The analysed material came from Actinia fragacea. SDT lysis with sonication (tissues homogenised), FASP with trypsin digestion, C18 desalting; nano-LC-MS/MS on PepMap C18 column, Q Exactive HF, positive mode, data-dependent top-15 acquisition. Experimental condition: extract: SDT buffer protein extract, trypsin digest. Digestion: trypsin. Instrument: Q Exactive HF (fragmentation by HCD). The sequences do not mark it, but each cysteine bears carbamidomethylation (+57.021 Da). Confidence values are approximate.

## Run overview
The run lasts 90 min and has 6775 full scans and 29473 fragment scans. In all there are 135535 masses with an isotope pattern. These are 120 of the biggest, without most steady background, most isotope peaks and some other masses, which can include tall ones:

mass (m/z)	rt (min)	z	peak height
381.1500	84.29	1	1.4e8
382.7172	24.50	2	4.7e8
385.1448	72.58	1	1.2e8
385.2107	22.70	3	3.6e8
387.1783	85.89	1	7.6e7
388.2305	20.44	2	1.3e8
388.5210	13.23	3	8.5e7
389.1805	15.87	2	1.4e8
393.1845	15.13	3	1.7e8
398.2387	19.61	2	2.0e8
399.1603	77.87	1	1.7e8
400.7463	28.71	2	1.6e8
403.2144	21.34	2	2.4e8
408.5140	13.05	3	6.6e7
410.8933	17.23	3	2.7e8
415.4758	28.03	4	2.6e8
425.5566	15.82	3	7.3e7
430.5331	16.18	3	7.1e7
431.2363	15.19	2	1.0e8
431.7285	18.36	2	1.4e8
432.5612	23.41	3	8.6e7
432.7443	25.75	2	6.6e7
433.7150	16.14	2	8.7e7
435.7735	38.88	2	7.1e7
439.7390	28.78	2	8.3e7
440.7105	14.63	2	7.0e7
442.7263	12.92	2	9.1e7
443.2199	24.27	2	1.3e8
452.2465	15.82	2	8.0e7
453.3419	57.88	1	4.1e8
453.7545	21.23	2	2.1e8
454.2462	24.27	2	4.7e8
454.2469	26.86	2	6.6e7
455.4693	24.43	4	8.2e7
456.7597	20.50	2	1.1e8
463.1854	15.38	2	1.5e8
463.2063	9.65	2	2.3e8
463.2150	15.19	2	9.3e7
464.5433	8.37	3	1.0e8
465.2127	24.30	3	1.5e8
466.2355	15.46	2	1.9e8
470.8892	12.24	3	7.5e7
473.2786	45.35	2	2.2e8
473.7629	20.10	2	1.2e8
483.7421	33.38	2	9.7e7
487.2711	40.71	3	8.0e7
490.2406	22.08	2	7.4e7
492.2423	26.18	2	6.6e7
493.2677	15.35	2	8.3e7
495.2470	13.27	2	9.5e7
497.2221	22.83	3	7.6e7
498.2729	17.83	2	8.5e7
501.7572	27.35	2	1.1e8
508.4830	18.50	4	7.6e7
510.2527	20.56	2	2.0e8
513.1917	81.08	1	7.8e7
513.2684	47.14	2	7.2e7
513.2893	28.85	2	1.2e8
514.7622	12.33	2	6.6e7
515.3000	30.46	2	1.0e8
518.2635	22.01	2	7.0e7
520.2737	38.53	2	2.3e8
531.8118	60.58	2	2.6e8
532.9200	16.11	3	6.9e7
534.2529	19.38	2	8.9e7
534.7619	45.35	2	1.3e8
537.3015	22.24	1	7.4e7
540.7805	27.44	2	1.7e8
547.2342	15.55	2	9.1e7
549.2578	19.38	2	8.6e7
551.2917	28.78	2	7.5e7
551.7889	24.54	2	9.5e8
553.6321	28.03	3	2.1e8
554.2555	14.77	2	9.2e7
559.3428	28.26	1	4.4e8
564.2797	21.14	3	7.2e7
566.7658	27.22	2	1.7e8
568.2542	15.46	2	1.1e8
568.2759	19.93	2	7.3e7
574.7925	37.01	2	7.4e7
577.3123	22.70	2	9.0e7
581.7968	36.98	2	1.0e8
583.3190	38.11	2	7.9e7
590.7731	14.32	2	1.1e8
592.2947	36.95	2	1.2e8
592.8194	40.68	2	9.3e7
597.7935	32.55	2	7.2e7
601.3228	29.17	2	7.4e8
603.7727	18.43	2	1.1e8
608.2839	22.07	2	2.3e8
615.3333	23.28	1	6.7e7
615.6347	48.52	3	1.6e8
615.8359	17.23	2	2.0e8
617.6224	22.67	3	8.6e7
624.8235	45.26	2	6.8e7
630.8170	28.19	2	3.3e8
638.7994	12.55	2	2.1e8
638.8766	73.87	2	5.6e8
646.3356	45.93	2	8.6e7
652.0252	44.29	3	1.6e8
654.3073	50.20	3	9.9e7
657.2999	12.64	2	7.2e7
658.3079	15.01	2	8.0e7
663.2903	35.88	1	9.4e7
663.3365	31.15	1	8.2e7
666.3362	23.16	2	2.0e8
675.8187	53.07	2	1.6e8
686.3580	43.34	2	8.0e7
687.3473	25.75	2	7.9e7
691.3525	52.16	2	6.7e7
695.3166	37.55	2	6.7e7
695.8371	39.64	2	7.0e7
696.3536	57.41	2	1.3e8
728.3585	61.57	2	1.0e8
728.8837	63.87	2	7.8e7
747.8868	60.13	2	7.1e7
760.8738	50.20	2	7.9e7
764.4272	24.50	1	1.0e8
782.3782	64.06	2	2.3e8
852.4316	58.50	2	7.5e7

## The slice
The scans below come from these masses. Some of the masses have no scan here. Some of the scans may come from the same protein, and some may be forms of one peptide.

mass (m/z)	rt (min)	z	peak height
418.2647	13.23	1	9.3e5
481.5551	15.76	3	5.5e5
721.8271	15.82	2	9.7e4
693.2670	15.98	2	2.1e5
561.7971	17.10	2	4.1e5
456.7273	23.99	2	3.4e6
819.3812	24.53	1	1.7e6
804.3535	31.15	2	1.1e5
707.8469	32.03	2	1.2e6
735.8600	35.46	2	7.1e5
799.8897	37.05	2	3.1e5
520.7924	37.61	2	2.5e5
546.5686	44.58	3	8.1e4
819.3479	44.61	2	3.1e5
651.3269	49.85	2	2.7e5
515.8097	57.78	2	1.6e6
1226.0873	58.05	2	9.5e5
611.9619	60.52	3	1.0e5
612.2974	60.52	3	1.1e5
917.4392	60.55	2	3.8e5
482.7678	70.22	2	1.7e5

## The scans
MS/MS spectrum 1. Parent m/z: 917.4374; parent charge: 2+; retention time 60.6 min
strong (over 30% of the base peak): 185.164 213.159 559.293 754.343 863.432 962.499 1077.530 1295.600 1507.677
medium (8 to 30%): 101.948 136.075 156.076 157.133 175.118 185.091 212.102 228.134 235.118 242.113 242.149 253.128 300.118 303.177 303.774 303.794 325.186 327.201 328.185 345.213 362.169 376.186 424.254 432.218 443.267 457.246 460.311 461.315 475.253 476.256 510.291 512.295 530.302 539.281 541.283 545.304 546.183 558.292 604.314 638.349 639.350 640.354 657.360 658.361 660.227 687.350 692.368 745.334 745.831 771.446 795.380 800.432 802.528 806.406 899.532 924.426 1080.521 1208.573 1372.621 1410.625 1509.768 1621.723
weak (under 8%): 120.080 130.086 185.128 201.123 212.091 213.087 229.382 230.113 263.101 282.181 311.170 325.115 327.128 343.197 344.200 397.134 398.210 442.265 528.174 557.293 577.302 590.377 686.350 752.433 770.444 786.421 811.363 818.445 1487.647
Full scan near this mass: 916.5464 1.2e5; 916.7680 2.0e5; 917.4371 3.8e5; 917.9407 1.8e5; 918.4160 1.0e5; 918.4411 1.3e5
Possible peptides:
1. VINPDSMDVGNFIEQR: almost certain
Protein: Protocadherin-like protein (LOC116305706, A0A6P8J133, Actinia tenebrosa)
Identified fragments:
ion	m/z
Imm-F	120.08
y1	175.12
internal PD-CO	185.09
a2	185.16
internal NP	212.10
internal PD	213.09
b2	213.16
internal IN	228.13
internal PDS	300.12
y2	303.18
internal INP	325.19
internal NPD	327.13
b3	327.20
b4	424.25
y3	432.22
b5	539.28
y4	545.30
internal PDSMD	546.18
y5	692.37
y13-H2O²⁺	745.33
y13-NH3²⁺	745.83
y13²⁺	754.34
y6	806.41
y14²⁺	811.36
y7	863.43
y8	962.50
y9	1077.53
y10	1208.57
y11	1295.60
y12	1410.63
y13	1507.68
y14	1621.72

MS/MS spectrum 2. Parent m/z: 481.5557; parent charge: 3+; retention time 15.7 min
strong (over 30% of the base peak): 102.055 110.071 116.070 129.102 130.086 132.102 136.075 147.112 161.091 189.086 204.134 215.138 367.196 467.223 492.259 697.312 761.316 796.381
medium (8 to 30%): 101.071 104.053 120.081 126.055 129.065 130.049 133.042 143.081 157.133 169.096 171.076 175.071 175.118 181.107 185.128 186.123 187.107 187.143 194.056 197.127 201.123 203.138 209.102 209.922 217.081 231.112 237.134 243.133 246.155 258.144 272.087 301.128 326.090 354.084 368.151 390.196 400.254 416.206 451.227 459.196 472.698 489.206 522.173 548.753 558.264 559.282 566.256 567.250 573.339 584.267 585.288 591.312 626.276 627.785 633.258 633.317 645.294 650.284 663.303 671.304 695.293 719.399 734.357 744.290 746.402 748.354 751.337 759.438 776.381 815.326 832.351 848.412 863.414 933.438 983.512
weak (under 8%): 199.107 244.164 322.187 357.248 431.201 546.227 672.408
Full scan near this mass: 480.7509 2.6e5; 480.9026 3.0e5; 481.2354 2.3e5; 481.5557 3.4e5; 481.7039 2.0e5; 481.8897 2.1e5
Possible peptides:
1. TSSAYHVASGDYGK: almost certain
Protein: Protocadherin-like protein (LOC116305706, A0A6P8J133, Actinia tenebrosa)
Identified fragments:
ion	m/z
Imm-H	110.07
y1-H2O	129.10
y1-NH3	130.09
Imm-Y	136.08
y1	147.11
a2	161.09
b2-H2O	171.08
y2-H2O	186.12
y2-NH3	187.11
b2	189.09
y2	204.13
internal VAS	258.14
y3	367.20
internal SAYH	459.20
y9²⁺	467.22
y10²⁺	548.75
y11²⁺	584.27
y6	626.28
y12²⁺	627.79
y13²⁺	671.30
y7	697.31
y8	796.38
y9	933.44

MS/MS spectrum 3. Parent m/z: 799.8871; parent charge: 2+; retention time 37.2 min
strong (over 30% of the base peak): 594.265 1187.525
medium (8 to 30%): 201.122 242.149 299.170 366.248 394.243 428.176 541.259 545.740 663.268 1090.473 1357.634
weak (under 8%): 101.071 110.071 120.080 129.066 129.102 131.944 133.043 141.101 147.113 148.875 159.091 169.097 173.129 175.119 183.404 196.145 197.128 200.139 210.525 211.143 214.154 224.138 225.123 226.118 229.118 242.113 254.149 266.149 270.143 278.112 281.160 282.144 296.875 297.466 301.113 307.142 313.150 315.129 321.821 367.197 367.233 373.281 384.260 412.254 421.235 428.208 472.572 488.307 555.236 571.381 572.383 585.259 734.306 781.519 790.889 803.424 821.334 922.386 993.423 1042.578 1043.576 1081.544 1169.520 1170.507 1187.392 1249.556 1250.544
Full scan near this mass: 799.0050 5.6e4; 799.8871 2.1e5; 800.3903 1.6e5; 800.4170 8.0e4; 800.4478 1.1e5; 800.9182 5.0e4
Possible peptides:
1. QLGLPPATSAPCCAR: almost certain
Protein: Deleted in malignant brain tumors 1 protein-like (LOC116299051, A0A6P8I4Q3, Actinia tenebrosa)
Identified fragments:
ion	m/z
a1	101.07
Imm-C(cam)	133.04
internal PA-CO	141.10
internal PA	169.10
y1	175.12
internal LP	211.14
a2	214.15
b2-H2O	224.14
b2-NH3	225.12
b2	242.15
internal PPA	266.15
internal PAT	270.14
b3-H2O	281.16
b3-NH3	282.14
b3	299.17
internal PPAT	367.20
a4	384.26
b4-H2O	394.24
b4	412.25
y10²⁺	545.74
y11-H2O²⁺	585.26
y11²⁺	594.27
y5	663.27
y6	734.31
precursor-H2O²⁺	790.89
y7	821.33
y8	922.39
y9	993.42
y10	1090.47
y11-H2O	1169.52
y11-NH3	1170.51
y11	1187.53
y13	1357.63

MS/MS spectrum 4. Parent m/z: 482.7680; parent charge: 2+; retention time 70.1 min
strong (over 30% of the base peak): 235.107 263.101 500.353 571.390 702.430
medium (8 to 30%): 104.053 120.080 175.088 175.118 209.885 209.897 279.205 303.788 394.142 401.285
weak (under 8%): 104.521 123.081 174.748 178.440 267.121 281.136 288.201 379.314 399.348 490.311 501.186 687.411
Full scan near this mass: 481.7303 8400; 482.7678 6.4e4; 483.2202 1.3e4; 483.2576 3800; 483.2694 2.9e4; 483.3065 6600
Possible peptides:
1. DFMAVLLR: almost certain
Protein: Protocadherin-like protein (LOC116305706, A0A6P8J133, Actinia tenebrosa)
Identified fragments:
ion	m/z
Imm-M	104.05
Imm-F	120.08
y1	175.12
a2	235.11
b2	263.10
y2	288.20
b3	394.14
y3	401.29
y4	500.35
y5	571.39
y6	702.43

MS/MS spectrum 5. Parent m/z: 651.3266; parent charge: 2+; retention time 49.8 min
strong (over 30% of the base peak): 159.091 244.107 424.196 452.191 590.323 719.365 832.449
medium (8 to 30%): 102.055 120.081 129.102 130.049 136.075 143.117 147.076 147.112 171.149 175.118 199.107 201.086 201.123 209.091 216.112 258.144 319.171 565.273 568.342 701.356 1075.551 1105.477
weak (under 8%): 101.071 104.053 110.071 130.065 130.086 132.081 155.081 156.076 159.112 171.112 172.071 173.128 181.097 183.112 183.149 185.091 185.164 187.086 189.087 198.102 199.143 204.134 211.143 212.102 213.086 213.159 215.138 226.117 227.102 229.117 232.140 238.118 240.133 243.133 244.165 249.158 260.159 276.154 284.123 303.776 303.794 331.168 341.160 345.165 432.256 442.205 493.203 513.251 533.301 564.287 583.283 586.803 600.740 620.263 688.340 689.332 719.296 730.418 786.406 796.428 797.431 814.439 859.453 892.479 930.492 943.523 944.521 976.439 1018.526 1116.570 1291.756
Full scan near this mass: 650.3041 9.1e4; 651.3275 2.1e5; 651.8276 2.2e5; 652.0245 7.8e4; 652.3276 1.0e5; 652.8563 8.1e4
Possible peptides:
1. EPGWLEGTISGR: almost certain
Protein: Rho GTPase-activating protein 26-like (LOC116296252, A0A6P8HXH7, Actinia tenebrosa)
Identified fragments:
ion	m/z
a1	102.06
internal PG	155.08
Imm-W	159.09
internal IS-CO	173.13
y1	175.12
internal IS-H2O	183.11
a2	199.11
internal IS	201.12
b2-H2O	209.09
internal TI	215.14
internal GW-CO	216.11
b2	227.10
y2	232.14
internal ISG-H2O	240.13
internal LE	243.13
internal GW	244.11
internal ISG	258.14
b3	284.12
y3	319.17
internal PGW	341.16
y4	432.26
b4-H2O	452.19
y5	533.30
b5-H2O	565.27
b5	583.28
y11²⁺	586.80
y6	590.32
y7-H2O	701.36
y7	719.37
y8-H2O	814.44
y8	832.45
y9	1018.53
y10	1075.55

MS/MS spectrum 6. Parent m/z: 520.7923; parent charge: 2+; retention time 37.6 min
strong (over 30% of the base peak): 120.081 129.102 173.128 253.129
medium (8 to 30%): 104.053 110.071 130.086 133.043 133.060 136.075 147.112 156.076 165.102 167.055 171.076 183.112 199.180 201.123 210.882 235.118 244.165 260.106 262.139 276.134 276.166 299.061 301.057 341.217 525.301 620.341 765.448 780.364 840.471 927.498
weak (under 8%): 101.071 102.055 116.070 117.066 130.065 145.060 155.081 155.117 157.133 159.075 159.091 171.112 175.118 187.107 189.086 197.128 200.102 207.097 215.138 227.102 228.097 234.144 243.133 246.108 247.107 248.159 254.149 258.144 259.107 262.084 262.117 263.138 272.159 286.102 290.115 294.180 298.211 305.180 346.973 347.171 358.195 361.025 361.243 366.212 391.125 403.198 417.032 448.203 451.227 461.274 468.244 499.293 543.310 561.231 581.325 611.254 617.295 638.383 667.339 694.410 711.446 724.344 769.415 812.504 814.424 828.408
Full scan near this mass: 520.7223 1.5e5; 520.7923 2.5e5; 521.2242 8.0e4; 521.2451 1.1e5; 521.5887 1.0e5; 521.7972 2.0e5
Possible peptides:
1. ISAMIPSPPK: almost certain
Protein: WASH complex subunit 1-like (LOC116288382, A0A6P8H3S6, Actinia tenebrosa)
Identified fragments:
ion	m/z
Imm-M	104.05
y1-H2O	129.10
y1-NH3	130.09
y1	147.11
a2	173.13
b2-H2O	183.11
b2	201.12
y2	244.17
b3-H2O	254.15
b3	272.16
internal SAM	290.12
y3	341.22
b4	403.20
y5	525.30
y6	638.38
y7	769.42
y8	840.47
y9	927.50

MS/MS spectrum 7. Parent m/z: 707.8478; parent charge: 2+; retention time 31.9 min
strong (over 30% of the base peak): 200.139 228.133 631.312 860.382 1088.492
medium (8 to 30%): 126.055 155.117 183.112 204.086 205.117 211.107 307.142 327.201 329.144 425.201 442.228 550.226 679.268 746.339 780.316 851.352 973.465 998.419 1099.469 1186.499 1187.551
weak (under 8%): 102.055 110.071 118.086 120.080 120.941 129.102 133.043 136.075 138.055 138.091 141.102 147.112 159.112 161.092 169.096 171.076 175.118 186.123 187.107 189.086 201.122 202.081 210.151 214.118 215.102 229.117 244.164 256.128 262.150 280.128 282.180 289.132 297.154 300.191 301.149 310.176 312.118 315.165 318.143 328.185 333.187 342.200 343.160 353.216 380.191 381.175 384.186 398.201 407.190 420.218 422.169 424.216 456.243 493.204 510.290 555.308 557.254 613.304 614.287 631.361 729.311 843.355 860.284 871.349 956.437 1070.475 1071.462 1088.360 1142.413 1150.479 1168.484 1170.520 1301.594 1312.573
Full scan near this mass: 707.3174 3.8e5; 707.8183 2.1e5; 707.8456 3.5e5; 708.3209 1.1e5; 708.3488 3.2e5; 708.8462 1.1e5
Possible peptides:
1. LNVDINDPNSASR: almost certain
Protein: Myelin transcription factor 1-like protein (LOC116295369, A0A6P8HUE4, Actinia tenebrosa)
Identified fragments:
ion	m/z
y1	175.12
internal NV-CO	186.12
internal VD-CO	187.11
a2	200.14
internal DI-CO	201.12
internal NS	202.08
b2-NH3	211.11
internal NV	214.12
internal VD	215.10
b2	228.13
internal DI	229.12
y2	262.15
b3-NH3	310.18
b3	327.20
internal VDI	328.19
internal NVD	329.14
y3	333.19
internal DIN	343.16
y4	420.22
b4-H2O	424.22
b4-NH3	425.20
b4	442.23
b5	555.31
y6-H2O	613.30
y6-NH3	614.29
y6	631.31
y7-NH3	729.31
y7	746.34
y8-NH3	843.36
y8	860.38
y9-NH3	956.44
y9	973.47
y10-H2O	1070.48
y10-NH3	1071.46
y10	1088.49
y11	1187.55
y12	1301.59

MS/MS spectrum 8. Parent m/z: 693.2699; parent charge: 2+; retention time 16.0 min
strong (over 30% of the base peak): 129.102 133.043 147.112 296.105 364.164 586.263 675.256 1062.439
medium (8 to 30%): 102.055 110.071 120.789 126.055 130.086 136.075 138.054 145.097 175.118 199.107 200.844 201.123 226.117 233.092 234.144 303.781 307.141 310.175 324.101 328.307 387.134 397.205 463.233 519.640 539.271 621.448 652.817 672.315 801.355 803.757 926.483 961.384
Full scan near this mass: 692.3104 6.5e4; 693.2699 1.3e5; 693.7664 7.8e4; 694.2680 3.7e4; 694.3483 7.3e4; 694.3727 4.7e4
Possible peptides:
1. CYTCESSTSYK: almost certain
Protein: Scavenger receptor cysteine-rich domain superfamily protein-like (LOC116291736, A0A6P8HQ82, Actinia tenebrosa)
Identified fragments:
ion	m/z
Imm-E	102.06
y1-H2O	129.10
y1-NH3	130.09
a1	133.04
Imm-Y	136.08
y1	147.11
a2	296.11
y2	310.18
b2	324.10
y3	397.21
y6	672.32
y7	801.36
y8	961.38
y9	1062.44

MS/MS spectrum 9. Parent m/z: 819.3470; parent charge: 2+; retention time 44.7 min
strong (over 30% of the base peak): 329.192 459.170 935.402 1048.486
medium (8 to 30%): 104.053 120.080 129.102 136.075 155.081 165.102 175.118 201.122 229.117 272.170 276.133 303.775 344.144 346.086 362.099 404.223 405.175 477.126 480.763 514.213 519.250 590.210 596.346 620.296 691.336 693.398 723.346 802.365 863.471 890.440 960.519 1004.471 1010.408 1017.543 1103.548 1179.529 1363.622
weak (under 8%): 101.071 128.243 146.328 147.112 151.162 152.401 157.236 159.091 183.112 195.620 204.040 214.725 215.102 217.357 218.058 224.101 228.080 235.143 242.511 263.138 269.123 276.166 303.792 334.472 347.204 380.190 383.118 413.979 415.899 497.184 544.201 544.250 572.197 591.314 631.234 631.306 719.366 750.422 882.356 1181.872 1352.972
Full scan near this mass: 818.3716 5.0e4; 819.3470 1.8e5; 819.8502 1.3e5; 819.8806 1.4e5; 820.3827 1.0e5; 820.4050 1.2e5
Possible peptides:
1. LDDDMIDEATDQTR: almost certain
Protein: Uncharacterized protein LOC116290833 (LOC116290833, A0A6P8HMD4, Actinia tenebrosa)
Identified fragments:
ion	m/z
Imm-Q	101.07
Imm-M	104.05
y1	175.12
a2	201.12
b2	229.12
y2	276.17
b3	344.14
internal DDD	346.09
internal DDM	362.10
y3	404.22
b4	459.17
internal DDDM	477.13
y4	519.25
b5-H2O	572.20
b5	590.21
y5	620.30
y6	691.34
y7-H2O	802.37
y8	935.40
y9	1048.49
y10	1179.53

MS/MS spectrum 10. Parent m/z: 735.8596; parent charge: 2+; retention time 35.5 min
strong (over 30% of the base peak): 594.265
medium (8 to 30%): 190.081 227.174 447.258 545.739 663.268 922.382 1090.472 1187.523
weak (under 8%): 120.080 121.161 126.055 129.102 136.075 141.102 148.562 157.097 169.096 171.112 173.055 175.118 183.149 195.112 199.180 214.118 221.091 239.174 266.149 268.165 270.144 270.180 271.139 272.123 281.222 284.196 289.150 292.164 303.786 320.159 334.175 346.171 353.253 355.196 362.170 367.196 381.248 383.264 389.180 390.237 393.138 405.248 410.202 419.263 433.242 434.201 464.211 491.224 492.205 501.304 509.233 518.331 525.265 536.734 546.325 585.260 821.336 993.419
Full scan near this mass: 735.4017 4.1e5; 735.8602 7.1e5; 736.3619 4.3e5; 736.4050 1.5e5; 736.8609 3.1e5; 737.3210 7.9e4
Relative to scan 3, this peptide measures about 128.06 Da lighter. Recurring here: that scan's y5, y7, y8, y9, y10, y10²⁺, y11 and y11²⁺. Shifted by that mass: scan 3's b3 to 171.11 (b2 here), b4 to 284.20 (b3 here).
Possible peptides:
1. LGLPPATSAPCCAR: almost certain
Protein: Deleted in malignant brain tumors 1 protein-like (LOC116299051, A0A6P8I4Q3, Actinia tenebrosa)
Identified fragments:
ion	m/z
internal PA-CO	141.10
internal PA	169.10
b2	171.11
y1	175.12
internal PP	195.11
internal PPA	266.15
internal GLP	268.17
internal PAT	270.14
b3	284.20
a4	353.25
internal PPAT	367.20
b4	381.25
internal PPATSA	525.27
y10-H2O²⁺	536.73
y10²⁺	545.74
y11-H2O²⁺	585.26
y11²⁺	594.27
y5	663.27
y7	821.34
y8	922.38
y9	993.42
y10	1090.47
y11	1187.52

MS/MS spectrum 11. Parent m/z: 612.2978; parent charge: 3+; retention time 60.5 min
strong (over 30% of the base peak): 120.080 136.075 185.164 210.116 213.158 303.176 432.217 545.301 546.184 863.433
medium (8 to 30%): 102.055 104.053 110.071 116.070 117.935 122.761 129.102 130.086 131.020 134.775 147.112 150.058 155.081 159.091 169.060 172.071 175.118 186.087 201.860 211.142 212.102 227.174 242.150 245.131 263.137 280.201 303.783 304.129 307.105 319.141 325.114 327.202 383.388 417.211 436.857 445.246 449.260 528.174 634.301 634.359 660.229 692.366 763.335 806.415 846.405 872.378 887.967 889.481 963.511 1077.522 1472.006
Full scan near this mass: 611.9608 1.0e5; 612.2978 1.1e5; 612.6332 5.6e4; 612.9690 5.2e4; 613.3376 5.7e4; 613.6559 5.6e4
Possible peptides:
1. VINPDSMDVGNFIEQR isolated at M+1: almost certain
Protein: Protocadherin-like protein (LOC116305706, A0A6P8J133, Actinia tenebrosa)
Identified fragments:
ion	m/z
Imm-E	102.06
Imm-M	104.05
Imm-F	120.08
internal GN	172.07
y1	175.12
a2	185.16
internal NP	212.10
b2	213.16
y2	303.18
internal GNF	319.14
b3	327.20
y3	432.22
y4	545.30
internal PDSMD	546.18
y5	692.37
y6	806.42
y7-NH3	846.41
y7	863.43
b8	872.38
y9	1077.52

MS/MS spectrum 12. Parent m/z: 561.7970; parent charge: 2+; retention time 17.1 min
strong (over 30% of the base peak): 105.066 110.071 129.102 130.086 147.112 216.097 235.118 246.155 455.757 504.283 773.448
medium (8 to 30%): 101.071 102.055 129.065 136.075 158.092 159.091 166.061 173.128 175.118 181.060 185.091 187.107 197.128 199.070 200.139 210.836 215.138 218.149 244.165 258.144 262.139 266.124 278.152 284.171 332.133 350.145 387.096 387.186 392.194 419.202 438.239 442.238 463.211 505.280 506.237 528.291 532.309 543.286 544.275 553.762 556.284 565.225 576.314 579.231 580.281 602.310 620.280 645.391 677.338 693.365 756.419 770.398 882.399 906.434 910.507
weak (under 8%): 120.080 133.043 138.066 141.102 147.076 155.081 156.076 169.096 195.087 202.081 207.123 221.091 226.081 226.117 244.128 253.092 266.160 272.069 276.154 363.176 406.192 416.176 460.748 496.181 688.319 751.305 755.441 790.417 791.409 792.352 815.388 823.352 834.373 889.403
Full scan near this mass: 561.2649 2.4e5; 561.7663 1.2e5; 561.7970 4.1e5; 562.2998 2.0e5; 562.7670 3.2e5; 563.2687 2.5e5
Possible peptides:
1. DPHQLSNIAK: almost certain
Protein: N-acetylglucosamine-6-sulfatase-like (LOC116287356, A0A6P8H2R4, Actinia tenebrosa)
Identified fragments:
ion	m/z
Imm-Q	101.07
Imm-H	110.07
y1-H2O	129.10
y1-NH3	130.09
y1	147.11
a2	185.09
y2-H2O	200.14
y2	218.15
y5-NH3²⁺	258.14
b3-H2O	332.13
b3	350.15
internal PHQ	363.18
y8²⁺	455.76
y9²⁺	504.28
y5	532.31
y6	645.39
internal PHQLSN	677.34
y7-H2O	755.44
y7-NH3	756.42
y7	773.45
y8	910.51

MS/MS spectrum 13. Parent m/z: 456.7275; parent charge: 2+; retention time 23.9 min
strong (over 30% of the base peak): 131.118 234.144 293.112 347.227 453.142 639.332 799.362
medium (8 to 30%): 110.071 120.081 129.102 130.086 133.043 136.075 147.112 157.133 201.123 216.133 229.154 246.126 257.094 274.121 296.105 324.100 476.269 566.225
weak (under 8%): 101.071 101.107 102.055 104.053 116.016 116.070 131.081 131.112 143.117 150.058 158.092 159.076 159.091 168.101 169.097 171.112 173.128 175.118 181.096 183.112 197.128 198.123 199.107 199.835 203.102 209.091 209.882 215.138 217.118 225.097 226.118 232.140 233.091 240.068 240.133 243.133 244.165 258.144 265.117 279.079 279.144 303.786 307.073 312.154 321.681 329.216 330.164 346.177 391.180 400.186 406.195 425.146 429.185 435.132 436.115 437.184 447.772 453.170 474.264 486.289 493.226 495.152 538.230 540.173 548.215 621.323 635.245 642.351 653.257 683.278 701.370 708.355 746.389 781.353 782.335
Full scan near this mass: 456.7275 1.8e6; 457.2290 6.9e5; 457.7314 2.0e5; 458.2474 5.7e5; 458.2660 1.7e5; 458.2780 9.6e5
Possible peptides:
1. ICYEISK: almost certain
Protein: Myelin transcription factor 1-like protein (LOC116295369, A0A6P8HUE4, Actinia tenebrosa)
Identified fragments:
ion	m/z
Imm-K	101.11
Imm-E	102.06
y1-H2O	129.10
y1-NH3	130.09
Imm-C(cam)	133.04
Imm-Y	136.08
y1	147.11
internal IS-CO	173.13
internal IS-H2O	183.11
internal IS	201.12
internal EI-CO	215.14
y2-H2O	216.13
y2-NH3	217.12
y2	234.14
internal EI	243.13
a2	246.13
internal YE-CO	265.12
b2	274.12
internal YE	293.11
internal CY-CO	296.11
internal EIS-H2O	312.15
internal CY	324.10
y3-H2O	329.22
internal EIS	330.16
y3	347.23
y6-H2O²⁺	391.18
y6²⁺	400.19
internal YEI	406.20
internal CYE-H2O	435.13
b3	437.18
internal CYE	453.14
y4	476.27
internal YEIS	493.23
a4	538.23
b4-H2O	548.22
b4	566.23
y5-H2O	621.32
y5	639.33
y6-H2O	781.35
y6-NH3	782.34
y6	799.36

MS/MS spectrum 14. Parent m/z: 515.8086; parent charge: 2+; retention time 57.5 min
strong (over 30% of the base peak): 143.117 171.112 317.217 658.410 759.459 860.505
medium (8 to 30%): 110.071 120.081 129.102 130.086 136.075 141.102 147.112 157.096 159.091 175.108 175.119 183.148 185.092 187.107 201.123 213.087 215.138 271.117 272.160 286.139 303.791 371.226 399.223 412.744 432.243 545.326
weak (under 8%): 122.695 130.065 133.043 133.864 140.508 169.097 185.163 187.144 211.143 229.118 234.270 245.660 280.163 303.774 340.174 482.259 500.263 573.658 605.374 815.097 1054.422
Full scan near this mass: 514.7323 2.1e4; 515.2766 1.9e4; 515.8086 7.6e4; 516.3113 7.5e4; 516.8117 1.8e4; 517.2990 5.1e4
Possible peptides:
1. GLTTLLDGIK: almost certain
Protein: Deleted in malignant brain tumors 1 protein-like (LOC116299051, A0A6P8I4Q3, Actinia tenebrosa)
Identified fragments:
ion	m/z
y1-H2O	129.10
y1-NH3	130.09
a2	143.12
y1	147.11
b2	171.11
internal LT-CO	187.14
internal LD-CO	201.12
internal LT	215.14
internal LD	229.12
b3	272.16
internal LDG	286.14
y3	317.22
y7-H2O²⁺	371.23
internal LLDG	399.22
y4	432.24
y5	545.33
y6	658.41
y7	759.46
y8	860.51

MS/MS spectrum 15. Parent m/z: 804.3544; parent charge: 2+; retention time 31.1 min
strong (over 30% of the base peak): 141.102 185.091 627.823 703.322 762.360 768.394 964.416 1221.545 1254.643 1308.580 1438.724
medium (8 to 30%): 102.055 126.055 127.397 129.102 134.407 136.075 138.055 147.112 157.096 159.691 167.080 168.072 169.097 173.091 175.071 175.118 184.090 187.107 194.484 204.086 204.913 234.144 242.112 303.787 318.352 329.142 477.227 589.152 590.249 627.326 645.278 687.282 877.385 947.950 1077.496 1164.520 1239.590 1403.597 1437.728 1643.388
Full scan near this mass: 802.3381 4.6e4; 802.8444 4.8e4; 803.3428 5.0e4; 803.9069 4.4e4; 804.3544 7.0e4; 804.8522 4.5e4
Possible peptides:
1. DSPSGSLSDGLDNESK: almost certain
Protein: Uncharacterized protein LOC116290833 (LOC116290833, A0A6P8HMD4, Actinia tenebrosa)
Identified fragments:
ion	m/z
Imm-E	102.06
y1-H2O	129.10
y1	147.11
a2	175.07
y2	234.14
internal PSG	242.11
internal SPSG	329.14
y4	477.23
y14²⁺	703.32
y7	762.36
y8	877.39
y9	964.42
y10	1077.50
y11	1164.52
y12	1221.55
y13	1308.58

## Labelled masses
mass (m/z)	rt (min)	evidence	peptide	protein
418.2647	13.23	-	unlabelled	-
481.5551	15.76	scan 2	TSSAYHVASGDYGK	Protocadherin-like protein (A0A6P8J133)
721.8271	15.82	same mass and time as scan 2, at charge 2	TSSAYHVASGDYGK	Protocadherin-like protein (A0A6P8J133)
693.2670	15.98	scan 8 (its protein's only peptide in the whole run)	CYTCESSTSYK	Scavenger receptor cysteine-rich domain superfamily protein-like (A0A6P8HQ82) (rests on one peptide)
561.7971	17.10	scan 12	DPHQLSNIAK	N-acetylglucosamine-6-sulfatase-like (A0A6P8H2R4)
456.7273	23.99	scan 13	ICYEISK	Myelin transcription factor 1-like protein (A0A6P8HUE4)
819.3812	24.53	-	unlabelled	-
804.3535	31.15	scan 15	DSPSGSLSDGLDNESK	Uncharacterized protein LOC116290833 (A0A6P8HMD4)
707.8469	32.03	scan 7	LNVDINDPNSASR	Myelin transcription factor 1-like protein (A0A6P8HUE4)
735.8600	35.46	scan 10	LGLPPATSAPCCAR	Deleted in malignant brain tumors 1 protein-like (A0A6P8I4Q3)
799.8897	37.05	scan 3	QLGLPPATSAPCCAR	Deleted in malignant brain tumors 1 protein-like (A0A6P8I4Q3)
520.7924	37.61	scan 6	ISAMIPSPPK	WASH complex subunit 1-like (A0A6P8H3S6)
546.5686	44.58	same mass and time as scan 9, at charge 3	LDDDMIDEATDQTR	Uncharacterized protein LOC116290833 (A0A6P8HMD4)
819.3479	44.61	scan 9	LDDDMIDEATDQTR	Uncharacterized protein LOC116290833 (A0A6P8HMD4)
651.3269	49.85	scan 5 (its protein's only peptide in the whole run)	EPGWLEGTISGR	Rho GTPase-activating protein 26-like (A0A6P8HXH7) (rests on one peptide)
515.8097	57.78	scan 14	GLTTLLDGIK	Deleted in malignant brain tumors 1 protein-like (A0A6P8I4Q3)
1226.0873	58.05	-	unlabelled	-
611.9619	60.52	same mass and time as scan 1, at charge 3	VINPDSMDVGNFIEQR	Protocadherin-like protein (A0A6P8J133)
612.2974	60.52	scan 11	VINPDSMDVGNFIEQR isolated at M+1	Protocadherin-like protein (A0A6P8J133)
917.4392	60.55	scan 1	VINPDSMDVGNFIEQR	Protocadherin-like protein (A0A6P8J133)
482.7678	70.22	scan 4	DFMAVLLR	Protocadherin-like protein (A0A6P8J133)

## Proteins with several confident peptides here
- Scans 1, 2, 4 and 11: 3 peptides of Protocadherin-like protein (LOC116305706, A0A6P8J133, Actinia tenebrosa). These scans cover residues 3521-3534, 3654-3661 and 4391-4406 of its 4473 residues.
- Scans 3, 10 and 14: 3 peptides of Deleted in malignant brain tumors 1 protein-like (LOC116299051, A0A6P8I4Q3, Actinia tenebrosa). These scans cover residues 168-182 and 339-348 of its 421 residues.
- Scans 7 and 13: 2 peptides of Myelin transcription factor 1-like protein (LOC116295369, A0A6P8HUE4, Actinia tenebrosa). These scans cover residues 80-86 and 122-134 of its 221 residues.
- Scans 9 and 15: 2 peptides of Uncharacterized protein LOC116290833 (LOC116290833, A0A6P8HMD4, Actinia tenebrosa). These scans cover residues 368-383 and 401-414 of its 769 residues.